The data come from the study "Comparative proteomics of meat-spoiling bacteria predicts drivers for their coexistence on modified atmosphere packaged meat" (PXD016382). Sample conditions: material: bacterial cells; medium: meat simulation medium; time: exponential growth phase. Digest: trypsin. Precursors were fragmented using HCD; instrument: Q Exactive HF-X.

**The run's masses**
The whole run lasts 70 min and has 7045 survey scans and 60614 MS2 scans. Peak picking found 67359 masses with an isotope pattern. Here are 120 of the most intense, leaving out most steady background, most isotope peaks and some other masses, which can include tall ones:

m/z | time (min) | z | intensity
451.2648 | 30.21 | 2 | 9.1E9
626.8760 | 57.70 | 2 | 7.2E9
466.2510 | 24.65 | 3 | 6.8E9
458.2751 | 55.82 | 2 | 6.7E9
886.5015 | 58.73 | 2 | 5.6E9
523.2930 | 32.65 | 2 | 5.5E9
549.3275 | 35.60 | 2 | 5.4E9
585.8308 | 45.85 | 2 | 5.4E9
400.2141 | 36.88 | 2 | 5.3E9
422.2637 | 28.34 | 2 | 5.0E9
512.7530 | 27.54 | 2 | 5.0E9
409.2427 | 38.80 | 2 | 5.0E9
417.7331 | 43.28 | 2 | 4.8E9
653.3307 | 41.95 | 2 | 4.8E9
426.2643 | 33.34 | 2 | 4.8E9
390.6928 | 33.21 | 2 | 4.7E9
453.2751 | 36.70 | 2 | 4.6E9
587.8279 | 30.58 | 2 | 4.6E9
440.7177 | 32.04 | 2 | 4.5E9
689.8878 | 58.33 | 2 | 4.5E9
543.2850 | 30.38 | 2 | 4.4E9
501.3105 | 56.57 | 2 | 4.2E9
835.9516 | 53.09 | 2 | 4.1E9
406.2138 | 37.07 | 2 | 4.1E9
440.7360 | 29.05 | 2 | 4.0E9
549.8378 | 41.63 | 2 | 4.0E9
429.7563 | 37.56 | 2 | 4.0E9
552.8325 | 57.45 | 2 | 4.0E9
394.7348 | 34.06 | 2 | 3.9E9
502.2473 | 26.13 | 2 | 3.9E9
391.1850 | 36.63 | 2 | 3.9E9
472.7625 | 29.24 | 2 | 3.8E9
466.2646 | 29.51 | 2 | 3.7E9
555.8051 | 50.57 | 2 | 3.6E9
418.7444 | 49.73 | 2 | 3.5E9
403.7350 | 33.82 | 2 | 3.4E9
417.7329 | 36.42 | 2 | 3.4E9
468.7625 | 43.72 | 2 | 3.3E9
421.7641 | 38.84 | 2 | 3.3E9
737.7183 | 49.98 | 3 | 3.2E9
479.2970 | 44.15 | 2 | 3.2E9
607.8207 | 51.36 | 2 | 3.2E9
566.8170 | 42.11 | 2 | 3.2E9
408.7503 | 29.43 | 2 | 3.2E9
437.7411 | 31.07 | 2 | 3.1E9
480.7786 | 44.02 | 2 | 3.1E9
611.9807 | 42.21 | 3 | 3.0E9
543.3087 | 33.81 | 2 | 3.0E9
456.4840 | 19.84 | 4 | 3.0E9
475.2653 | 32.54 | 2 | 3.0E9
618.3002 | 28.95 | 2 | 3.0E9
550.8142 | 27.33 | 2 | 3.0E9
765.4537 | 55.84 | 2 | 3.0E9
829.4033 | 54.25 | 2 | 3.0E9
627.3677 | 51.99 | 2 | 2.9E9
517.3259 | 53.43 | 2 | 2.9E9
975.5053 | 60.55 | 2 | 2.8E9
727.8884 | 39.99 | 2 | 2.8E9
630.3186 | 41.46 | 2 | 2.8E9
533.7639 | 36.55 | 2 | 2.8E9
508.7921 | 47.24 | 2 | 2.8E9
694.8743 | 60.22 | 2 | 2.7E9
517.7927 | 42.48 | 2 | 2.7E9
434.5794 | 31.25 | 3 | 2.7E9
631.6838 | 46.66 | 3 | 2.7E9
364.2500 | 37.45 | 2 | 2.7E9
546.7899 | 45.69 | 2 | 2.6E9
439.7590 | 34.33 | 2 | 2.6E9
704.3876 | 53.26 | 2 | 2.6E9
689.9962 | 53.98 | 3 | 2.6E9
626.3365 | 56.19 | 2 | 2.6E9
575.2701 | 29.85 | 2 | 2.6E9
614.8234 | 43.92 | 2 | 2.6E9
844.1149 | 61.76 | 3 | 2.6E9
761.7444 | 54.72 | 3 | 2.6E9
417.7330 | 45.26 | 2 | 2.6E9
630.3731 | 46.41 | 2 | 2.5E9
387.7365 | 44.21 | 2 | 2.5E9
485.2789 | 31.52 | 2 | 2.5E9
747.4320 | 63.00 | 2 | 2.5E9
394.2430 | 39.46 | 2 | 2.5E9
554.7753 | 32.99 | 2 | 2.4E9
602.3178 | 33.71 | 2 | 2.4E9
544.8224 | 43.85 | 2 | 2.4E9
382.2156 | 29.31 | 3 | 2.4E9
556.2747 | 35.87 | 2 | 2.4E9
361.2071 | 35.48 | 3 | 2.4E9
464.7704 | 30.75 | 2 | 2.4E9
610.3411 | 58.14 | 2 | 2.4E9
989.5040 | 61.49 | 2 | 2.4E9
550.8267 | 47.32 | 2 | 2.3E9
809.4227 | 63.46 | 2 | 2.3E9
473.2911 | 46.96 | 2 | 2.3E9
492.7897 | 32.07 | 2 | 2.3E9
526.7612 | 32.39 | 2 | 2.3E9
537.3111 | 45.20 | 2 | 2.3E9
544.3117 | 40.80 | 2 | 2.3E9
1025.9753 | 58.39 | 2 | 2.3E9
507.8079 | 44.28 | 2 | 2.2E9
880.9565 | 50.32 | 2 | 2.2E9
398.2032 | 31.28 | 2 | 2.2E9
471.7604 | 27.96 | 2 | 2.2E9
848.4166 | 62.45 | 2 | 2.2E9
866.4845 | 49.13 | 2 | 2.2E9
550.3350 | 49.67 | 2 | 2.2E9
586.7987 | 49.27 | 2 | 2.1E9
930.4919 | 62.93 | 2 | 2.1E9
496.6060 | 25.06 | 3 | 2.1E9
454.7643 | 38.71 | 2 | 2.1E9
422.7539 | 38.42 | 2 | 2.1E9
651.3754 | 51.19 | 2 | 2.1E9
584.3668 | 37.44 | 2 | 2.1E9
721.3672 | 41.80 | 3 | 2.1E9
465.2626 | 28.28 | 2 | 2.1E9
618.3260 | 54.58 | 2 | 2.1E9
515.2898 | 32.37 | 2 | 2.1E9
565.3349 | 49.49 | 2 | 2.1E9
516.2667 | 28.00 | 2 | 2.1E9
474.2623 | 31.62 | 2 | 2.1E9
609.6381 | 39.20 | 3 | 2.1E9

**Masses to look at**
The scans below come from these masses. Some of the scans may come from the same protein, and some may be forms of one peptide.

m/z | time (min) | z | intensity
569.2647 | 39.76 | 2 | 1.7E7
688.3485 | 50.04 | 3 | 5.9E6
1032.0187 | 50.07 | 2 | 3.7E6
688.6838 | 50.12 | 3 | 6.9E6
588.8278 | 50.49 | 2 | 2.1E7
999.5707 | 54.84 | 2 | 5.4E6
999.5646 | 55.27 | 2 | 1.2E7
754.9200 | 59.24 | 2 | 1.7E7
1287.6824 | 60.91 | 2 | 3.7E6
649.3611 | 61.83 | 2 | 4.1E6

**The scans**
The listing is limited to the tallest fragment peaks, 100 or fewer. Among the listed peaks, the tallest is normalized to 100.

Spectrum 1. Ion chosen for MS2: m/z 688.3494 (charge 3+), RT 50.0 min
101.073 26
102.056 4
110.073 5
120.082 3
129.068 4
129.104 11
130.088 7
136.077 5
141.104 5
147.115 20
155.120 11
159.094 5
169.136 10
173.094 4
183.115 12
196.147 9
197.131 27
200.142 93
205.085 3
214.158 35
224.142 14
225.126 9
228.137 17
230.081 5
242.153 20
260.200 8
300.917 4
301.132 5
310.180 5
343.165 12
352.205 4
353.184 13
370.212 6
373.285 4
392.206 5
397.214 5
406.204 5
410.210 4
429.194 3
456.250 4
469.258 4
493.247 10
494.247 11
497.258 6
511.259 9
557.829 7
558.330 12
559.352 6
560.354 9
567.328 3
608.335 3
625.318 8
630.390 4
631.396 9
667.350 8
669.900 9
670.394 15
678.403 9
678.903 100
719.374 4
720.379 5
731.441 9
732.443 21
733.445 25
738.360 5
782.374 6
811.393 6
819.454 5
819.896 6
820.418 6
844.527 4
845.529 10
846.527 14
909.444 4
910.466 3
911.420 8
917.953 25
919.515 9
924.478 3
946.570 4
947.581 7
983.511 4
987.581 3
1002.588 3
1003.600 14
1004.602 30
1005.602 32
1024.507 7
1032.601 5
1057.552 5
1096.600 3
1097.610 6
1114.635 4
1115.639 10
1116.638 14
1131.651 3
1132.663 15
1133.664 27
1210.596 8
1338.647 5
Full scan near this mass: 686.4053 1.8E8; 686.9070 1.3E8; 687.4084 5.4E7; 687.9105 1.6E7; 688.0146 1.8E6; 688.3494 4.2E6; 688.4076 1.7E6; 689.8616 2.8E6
Fragment matches: y1 (147.115), y2 (310.180), y3 (397.214), y4 (511.259), y6 (667.350), y7 (782.374), y8 (911.420), y9 (1024.507), y10 (1210.596), y11 (1338.647), y12^2+ (738.360), y13^2+ (819.896), y15^2+ (917.953), b2 (228.137), y1-H2O (129.104), y1-NH3 (130.088), y4-H2O (493.247), y15-NH3^2+ (909.444), a2 (200.142), int. YHQ (429.194), int. PVYH (497.258), int. PVYHQ (625.318), imm(Q) (101.073), imm(E) (102.056), imm(H) (110.073), imm(Y) (136.077), imm(W) (159.094)
Leading candidate: NIPVYHQWLEDGVNSYK via the M+1 peak
Confidence: confident, 99%

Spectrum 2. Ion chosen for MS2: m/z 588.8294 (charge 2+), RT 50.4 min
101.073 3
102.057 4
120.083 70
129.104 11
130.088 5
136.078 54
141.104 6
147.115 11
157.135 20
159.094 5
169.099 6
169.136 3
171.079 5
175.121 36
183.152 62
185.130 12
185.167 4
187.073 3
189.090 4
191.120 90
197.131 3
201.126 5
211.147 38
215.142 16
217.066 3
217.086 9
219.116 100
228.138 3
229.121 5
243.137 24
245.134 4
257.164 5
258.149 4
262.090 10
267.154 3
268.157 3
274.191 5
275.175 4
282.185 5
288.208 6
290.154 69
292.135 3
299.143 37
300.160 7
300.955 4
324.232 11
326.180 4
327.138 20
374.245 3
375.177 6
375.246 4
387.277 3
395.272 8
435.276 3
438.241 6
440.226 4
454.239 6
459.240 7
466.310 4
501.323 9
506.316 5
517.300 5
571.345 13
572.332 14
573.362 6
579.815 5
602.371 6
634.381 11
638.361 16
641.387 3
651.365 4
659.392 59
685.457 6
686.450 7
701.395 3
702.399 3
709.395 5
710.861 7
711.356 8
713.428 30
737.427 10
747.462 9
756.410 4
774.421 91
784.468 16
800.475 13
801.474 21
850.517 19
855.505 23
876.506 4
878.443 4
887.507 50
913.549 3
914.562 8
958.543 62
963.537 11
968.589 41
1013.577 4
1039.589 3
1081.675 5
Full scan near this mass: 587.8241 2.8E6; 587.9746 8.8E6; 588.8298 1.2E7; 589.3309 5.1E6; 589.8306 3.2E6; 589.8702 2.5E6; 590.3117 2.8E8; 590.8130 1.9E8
Fragment matches: y1 (147.115), y2 (275.175), y3 (438.241), y5 (638.361), y6 (737.427), y7 (850.517), y8 (1013.577), b2 (327.138), b3 (440.226), y1-H2O (129.104), y1-NH3 (130.088), y2-H2O (257.164), y2-NH3 (258.149), a2 (299.143), imm(Q) (101.073), imm(Y) (136.078)
Leading candidate: YYLVSLYQK
Confidence: probable, 90%

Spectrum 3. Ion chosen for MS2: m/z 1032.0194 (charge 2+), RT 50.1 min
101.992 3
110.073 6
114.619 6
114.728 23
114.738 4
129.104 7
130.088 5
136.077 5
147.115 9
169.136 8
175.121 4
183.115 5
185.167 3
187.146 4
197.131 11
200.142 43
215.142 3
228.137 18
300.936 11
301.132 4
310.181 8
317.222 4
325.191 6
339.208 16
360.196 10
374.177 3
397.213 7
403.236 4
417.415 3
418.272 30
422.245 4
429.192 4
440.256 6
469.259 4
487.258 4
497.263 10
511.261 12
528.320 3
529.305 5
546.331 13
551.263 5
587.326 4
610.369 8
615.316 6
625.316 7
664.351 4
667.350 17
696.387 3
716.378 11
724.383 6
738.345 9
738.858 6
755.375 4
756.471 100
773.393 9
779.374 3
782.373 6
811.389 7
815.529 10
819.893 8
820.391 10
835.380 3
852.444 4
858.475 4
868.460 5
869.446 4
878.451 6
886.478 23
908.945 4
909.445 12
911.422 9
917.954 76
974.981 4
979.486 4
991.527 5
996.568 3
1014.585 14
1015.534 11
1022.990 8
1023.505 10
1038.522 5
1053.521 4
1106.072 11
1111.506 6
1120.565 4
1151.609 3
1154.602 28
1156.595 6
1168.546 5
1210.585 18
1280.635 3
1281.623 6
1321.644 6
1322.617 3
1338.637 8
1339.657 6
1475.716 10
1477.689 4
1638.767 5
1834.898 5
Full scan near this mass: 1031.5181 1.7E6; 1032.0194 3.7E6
Fragment matches: y1 (147.115), y2 (310.181), y3 (397.213), y4 (511.261), y6 (667.350), y7 (782.373), y8 (911.422), y10 (1210.585), y11 (1338.637), y12 (1475.716), y12^2+ (738.345), y13 (1638.767), y13^2+ (819.893), y15 (1834.898), y15^2+ (917.954), b2 (228.137), b3 (325.191), b5 (587.326), b6 (724.383), b7 (852.444), b8 (1038.522), b9 (1151.609), b10 (1280.635), y1-H2O (129.104), y1-NH3 (130.088), y11-NH3 (1321.644), y13-NH3^2+ (811.389), y15-H2O^2+ (908.945), y15-NH3^2+ (909.445), a2 (200.142), a6 (696.387), precursor-NH3^2+ (1022.990), int. PVY (360.196), int. YHQ (429.192), int. PVYHQ (625.316), imm(H) (110.073), imm(Y) (136.077), y13^2+ M+1 (820.391)
Leading candidate: NIPVYHQWLEDGVNSYK via the M+1 peak
Confidence: confident, 99%

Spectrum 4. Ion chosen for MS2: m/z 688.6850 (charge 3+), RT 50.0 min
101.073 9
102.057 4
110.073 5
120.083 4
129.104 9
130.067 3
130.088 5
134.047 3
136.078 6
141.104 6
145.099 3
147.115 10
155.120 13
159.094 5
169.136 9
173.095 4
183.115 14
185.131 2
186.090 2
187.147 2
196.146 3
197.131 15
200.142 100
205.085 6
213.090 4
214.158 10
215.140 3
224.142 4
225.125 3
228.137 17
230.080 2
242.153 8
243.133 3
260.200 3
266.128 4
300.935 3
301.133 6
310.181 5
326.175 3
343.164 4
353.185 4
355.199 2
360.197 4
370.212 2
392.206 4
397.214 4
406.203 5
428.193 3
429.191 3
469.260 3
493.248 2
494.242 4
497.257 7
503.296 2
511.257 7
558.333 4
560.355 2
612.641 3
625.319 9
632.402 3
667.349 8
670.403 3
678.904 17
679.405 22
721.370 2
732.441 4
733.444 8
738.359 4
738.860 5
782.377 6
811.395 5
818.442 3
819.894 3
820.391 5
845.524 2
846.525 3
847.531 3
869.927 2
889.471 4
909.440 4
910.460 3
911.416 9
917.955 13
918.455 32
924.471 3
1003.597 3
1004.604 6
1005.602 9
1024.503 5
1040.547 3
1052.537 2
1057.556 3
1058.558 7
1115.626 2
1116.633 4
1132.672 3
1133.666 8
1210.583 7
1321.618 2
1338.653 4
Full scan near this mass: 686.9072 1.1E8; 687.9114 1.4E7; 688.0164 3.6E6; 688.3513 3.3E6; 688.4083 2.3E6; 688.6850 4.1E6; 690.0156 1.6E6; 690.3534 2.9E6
Fragment matches: y1 (147.115), y2 (310.181), y3 (397.214), y4 (511.257), y6 (667.349), y7 (782.377), y8 (911.416), y9 (1024.503), y10 (1210.583), y11 (1338.653), y12^2+ (738.359), y13^2+ (819.894), y15^2+ (917.955), b2 (228.137), y1-H2O (129.104), y1-NH3 (130.088), y4-H2O (493.248), y11-NH3 (1321.618), y15-NH3^2+ (909.440), a2 (200.142), int. PVY (360.197), int. YHQ (429.191), int. PVYH (497.257), int. PVYHQ (625.319), int. PVYHQW (811.395), imm(Q) (101.073), imm(E) (102.057), imm(H) (110.073), imm(Y) (136.078), imm(W) (159.094), y12^2+ M+1 (738.860), y13^2+ M+1 (820.391), y15^2+ M+1 (918.455)
Leading candidate: NIPVYHQWLEDGVNSYK via the M+2 peak
Confidence: confident, 99%

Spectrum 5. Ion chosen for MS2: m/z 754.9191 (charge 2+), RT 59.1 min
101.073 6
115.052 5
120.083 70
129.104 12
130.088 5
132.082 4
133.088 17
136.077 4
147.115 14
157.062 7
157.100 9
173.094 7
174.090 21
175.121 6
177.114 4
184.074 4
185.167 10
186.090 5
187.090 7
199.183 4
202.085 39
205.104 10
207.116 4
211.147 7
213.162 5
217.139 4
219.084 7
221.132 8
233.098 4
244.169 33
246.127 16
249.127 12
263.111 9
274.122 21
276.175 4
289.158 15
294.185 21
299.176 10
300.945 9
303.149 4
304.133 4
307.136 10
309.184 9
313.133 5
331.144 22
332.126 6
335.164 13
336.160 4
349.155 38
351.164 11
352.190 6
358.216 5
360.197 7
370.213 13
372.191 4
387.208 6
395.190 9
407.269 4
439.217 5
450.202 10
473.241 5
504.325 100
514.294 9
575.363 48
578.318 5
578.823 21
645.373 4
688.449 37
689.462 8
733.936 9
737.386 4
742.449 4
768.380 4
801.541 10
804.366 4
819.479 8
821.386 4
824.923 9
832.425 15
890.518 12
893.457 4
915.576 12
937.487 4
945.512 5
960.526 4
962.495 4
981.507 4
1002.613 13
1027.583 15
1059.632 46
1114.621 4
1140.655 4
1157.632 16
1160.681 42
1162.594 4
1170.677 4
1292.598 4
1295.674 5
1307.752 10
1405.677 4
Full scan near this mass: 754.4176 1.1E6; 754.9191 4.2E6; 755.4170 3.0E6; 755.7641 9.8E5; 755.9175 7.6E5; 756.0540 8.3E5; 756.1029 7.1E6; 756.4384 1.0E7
Fragment matches: y1 (147.115), y2 (294.185), y3 (407.269), y4 (504.325), y5 (575.363), y6 (688.449), y7 (801.541), y8 (915.576), y9 (1002.613), y10 (1059.632), y11 (1160.681), y12 (1307.752), b2 (202.085), b3 (349.155), b4 (450.202), b8 (821.386), y1-H2O (129.104), y1-NH3 (130.088), y2-H2O (276.175), y12-H2O^2+ (645.373), b2-H2O (184.074), b3-H2O (331.144), b3-NH3 (332.126), b8-NH3 (804.366), a2 (174.090), int. PL (211.147), int. FT-CO (221.132), int. FT (249.127), int. SFT (336.160), int. PLF (358.216), int. GSNI (372.191), imm(F) (120.083)
Leading candidate: NSFTGSNIIAPLFK
Confidence: confident, 99%

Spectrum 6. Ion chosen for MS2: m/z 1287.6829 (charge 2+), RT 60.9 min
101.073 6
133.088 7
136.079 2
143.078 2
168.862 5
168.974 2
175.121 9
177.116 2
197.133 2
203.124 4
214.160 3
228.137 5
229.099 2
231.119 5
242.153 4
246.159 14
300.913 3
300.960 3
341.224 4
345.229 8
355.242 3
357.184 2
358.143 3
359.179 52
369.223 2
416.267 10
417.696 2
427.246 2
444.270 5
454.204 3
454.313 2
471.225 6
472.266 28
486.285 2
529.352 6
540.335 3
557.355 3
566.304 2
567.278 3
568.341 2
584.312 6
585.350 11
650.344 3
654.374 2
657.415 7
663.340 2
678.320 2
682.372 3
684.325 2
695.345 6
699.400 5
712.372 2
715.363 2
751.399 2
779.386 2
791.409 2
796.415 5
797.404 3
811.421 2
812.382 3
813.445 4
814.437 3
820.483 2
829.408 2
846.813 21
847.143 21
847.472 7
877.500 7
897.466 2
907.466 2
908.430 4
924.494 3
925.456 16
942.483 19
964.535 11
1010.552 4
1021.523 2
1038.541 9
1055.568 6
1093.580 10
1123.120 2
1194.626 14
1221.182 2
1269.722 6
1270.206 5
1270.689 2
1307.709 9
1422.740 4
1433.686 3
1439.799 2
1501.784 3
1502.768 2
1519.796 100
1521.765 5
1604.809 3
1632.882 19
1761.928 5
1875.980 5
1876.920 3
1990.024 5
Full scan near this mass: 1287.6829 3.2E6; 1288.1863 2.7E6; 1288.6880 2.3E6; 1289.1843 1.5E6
Fragment matches: y1 (175.121), y2 (246.159), y3 (345.229), y4 (416.267), y5 (529.352), y6 (657.415), y7 (820.483), y8 (877.500), y9 (964.535), y10 (1093.580), y11 (1194.626), y12 (1307.709), y13 (1422.740), y14 (1519.796), y15 (1632.882), y16 (1761.928), y17 (1875.980), y18 (1990.024), b2 (231.119), b3 (359.179), b4 (472.266), b5 (585.350), b6 (699.400), b7 (813.445), b8 (942.483), b9 (1055.568), y14-H2O (1501.784), y14-NH3 (1502.768), y14-H2O^2+ (751.399), b6-NH3 (682.372), b7-NH3 (796.415), b8-NH3 (925.456), b9-NH3 (1038.541), a2 (203.124), a4 (444.270), a5 (557.355), int. QI-CO (214.160), int. VQ (228.137), int. NN (229.099), int. QI (242.153), int. VQI (341.224), int. NEL (357.184), int. NNE (358.143), int. LNNE (471.225), imm(Q) (101.073), imm(Y) (136.079)
Leading candidate: MVQILNNELPDLTESGYQLAVAR
Confidence: confident, 99%

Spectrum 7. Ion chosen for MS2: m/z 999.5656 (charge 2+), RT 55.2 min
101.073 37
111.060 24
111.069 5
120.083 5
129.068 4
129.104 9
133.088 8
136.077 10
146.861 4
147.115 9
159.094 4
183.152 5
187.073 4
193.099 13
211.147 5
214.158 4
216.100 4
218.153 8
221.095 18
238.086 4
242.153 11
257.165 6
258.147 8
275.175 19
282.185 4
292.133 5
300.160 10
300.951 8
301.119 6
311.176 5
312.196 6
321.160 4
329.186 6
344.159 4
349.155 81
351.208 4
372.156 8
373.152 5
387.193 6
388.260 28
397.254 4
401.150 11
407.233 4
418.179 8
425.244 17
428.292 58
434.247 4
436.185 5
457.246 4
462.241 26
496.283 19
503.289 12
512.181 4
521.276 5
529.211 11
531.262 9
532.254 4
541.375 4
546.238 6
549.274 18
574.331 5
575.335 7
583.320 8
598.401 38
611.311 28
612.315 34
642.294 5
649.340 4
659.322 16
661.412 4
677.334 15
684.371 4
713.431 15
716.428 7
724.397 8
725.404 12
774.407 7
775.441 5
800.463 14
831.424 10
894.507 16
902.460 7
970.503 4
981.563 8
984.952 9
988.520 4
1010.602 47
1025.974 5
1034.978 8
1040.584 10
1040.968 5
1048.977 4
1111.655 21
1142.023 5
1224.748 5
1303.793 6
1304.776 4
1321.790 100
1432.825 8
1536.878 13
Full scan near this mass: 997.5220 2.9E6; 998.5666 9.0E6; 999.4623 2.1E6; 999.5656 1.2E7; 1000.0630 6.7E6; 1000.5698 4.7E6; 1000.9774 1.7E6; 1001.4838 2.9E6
Fragment matches: y1 (147.115), y2 (218.153), y4 (428.292), y5 (541.375), y6 (598.401), y7 (713.431), y8 (800.463), y10 (1010.602), y11 (1111.655), y13 (1321.790), y15 (1536.878), b2 (221.095), b3 (349.155), b4 (462.241), b5 (549.274), b6 (677.334), b9 (988.520), y1-H2O (129.104), y14-NH3 (1432.825), y14-H2O^2+ (716.428), b5-H2O (531.262), b6-H2O (659.322), b9-H2O (970.503), a2 (193.099), a3 (321.160), a4 (434.247), a5 (521.276), a6 (649.340), int. PI-CO (183.152), int. PI (211.147), int. QL-CO (214.158), int. SQ (216.100), int. QL (242.153), int. PLA (282.185), int. YQ (292.133), int. QLS-H2O (311.176), int. PIT (312.196), int. QLS (329.186), int. QLSQ (457.246), int. PISN(deam)GI (583.320), imm(Q) (101.073), imm(Y) (136.077)
Leading candidate: GYQLSQPITPISN(deam)GIPLAK
Confidence: confident, 99%

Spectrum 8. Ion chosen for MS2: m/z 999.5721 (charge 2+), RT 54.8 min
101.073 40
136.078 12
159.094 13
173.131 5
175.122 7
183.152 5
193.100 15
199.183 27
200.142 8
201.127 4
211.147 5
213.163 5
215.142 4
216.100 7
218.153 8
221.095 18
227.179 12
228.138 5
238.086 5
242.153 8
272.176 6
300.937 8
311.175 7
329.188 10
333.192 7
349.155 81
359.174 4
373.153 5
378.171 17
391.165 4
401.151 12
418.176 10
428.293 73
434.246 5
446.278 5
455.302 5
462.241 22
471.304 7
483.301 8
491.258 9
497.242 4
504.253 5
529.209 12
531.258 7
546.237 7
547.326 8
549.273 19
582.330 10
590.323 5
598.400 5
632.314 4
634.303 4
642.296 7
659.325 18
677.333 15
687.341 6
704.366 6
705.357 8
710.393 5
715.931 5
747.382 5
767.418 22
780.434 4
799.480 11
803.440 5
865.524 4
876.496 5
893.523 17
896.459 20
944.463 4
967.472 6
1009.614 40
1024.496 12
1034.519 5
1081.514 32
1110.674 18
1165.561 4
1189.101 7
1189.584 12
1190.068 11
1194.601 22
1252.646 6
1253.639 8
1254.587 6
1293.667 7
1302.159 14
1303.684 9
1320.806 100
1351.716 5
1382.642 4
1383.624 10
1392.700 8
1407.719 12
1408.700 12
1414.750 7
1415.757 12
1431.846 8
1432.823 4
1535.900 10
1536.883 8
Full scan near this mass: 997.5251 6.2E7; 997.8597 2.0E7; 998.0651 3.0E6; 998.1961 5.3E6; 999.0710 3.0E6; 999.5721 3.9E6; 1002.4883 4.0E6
Fragment matches: y2 (218.153), y4 (428.293), y6 (598.400), y8 (799.480), y10 (1009.614), y11 (1110.674), y13 (1320.806), y15 (1535.900), b2 (221.095), b3 (349.155), b4 (462.241), b5 (549.273), b6 (677.333), y2-H2O (200.142), y2-NH3 (201.127), y11-NH3^2+ (547.326), y14-NH3 (1431.846), y14-H2O^2+ (715.931), b5-H2O (531.258), b6-H2O (659.325), a2 (193.100), a4 (434.246), int. QLS-H2O (311.175), int. QLS (329.188), int. PISNGI (582.330), imm(Q) (101.073), imm(Y) (136.078)
Leading candidate: GYQLSQPITPISNGIPLAK via the M+1 peak
Confidence: confident, 99%

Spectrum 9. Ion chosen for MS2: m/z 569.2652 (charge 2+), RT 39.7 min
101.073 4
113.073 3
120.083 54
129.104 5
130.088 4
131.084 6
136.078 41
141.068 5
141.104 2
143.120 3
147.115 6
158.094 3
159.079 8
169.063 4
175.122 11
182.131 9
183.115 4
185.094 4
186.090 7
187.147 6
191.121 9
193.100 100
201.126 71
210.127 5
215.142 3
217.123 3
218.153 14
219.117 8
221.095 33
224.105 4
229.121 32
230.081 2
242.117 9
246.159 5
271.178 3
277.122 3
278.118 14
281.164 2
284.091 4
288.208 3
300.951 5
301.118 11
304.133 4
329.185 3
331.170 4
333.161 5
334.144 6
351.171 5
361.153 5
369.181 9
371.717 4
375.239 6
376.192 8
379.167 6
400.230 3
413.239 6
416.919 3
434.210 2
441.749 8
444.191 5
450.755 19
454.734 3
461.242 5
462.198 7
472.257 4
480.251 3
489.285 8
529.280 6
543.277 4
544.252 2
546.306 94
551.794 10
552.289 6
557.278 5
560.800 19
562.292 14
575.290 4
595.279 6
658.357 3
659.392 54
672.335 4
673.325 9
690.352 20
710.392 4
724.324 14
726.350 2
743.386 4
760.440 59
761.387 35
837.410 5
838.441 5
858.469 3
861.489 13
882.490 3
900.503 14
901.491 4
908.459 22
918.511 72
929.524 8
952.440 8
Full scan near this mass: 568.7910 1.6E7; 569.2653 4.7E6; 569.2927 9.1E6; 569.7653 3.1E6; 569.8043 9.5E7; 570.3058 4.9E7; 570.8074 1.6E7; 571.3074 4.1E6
Fragment matches: y1 (147.115), y2 (218.153), y4 (480.251), y5 (595.279), y6 (724.324), y7 (837.410), y8 (952.440), b2 (186.090), b3 (301.118), y1-H2O (129.104), y1-NH3 (130.088), y2-NH3 (201.126), b2-NH3 (169.063), b3-NH3 (284.091), a2 (158.094), imm(F) (120.083)
Leading candidate: ANDLEDFDAK
Confidence: confident, 99%
Probable co-eluting peptide: GYGTTLGNSLR, 2+, precursor 569.80. Ions: y1 (175.122), b2 (221.095), b3 (278.118), y2 (288.208), y3 (375.239), b4 (379.167), y4 (489.285), y5 (546.306), y6 (659.392), y7 (760.440), y8 (861.489), y9 (918.511)

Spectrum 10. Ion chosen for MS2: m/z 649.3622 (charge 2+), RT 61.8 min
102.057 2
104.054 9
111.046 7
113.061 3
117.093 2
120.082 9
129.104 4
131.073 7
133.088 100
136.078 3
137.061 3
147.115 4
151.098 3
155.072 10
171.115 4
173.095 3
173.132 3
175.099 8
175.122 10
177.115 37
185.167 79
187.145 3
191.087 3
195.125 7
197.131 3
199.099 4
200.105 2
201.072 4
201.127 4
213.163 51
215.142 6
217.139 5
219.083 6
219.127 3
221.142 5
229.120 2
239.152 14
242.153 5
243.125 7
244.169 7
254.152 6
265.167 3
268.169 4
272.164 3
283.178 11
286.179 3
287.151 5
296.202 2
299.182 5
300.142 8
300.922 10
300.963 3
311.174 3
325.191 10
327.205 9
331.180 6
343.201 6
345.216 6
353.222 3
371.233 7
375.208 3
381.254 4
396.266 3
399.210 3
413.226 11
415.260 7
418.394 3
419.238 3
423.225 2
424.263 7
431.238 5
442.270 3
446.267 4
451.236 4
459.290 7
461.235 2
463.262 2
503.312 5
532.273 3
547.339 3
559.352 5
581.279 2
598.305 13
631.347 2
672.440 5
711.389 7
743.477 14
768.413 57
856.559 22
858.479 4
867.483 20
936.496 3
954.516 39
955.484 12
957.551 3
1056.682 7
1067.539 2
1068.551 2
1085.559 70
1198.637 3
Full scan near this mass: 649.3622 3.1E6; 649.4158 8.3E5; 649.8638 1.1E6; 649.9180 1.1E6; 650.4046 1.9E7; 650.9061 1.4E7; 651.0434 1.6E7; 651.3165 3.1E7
Fragment matches: y1 (175.122), y3 (451.236), y4 (598.305), y5 (711.389), y6 (768.413), y7 (867.483), y8 (954.516), y9 (1085.559), y10 (1198.637), b2 (213.163), b4 (431.238), y4-NH3 (581.279), y9-H2O (1067.539), b4-H2O (413.226), a2 (185.167), int. GL (171.115), int. MS-CO (191.087), int. MS-H2O (201.072), int. MS (219.083), imm(E) (102.057), imm(M) (104.054), imm(F) (120.082), y9-H2O M+1 (1068.551)
Leading candidate: VIMSVGLFFER
Confidence: confident, 99%

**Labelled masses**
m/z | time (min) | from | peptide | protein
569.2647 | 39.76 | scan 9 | ANDLEDFDAK | Glycosyltransferase (A0A9Q3XUG3)
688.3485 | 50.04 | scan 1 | NIPVYHQWLEDGVNSYK via the M+1 peak | Glycosyltransferase (A0A9Q3XUG3)
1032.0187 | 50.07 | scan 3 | NIPVYHQWLEDGVNSYK via the M+1 peak | Glycosyltransferase (A0A9Q3XUG3)
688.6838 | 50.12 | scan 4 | NIPVYHQWLEDGVNSYK via the M+2 peak | Glycosyltransferase (A0A9Q3XUG3)
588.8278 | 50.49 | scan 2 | YYLVSLYQK | Glycosyltransferase (A0A9Q3XUG3)
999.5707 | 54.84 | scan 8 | GYQLSQPITPISNGIPLAK via the M+1 peak | Glycosyltransferase (A0A9Q3XUG3)
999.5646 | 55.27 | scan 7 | GYQLSQPITPISN(deam)GIPLAK | Glycosyltransferase (A0A9Q3XUG3)
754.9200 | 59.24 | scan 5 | NSFTGSNIIAPLFK | Glycosyltransferase (A0A9Q3XUG3)
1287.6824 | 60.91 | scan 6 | MVQILNNELPDLTESGYQLAVAR | Glycosyltransferase (A0A9Q3XUG3)
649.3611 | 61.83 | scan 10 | VIMSVGLFFER | Glycosyltransferase (A0A9Q3XUG3)

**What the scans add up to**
- Scans 1, 2, 3, 4, 5, 6, 7, 8, 9 and 10: 7 peptides of Glycosyltransferase (C122C_0975, A0A9Q3XUG3). These scans cover residues 84-106, 123-141, 164-174 and 267-316 of its 335 residues.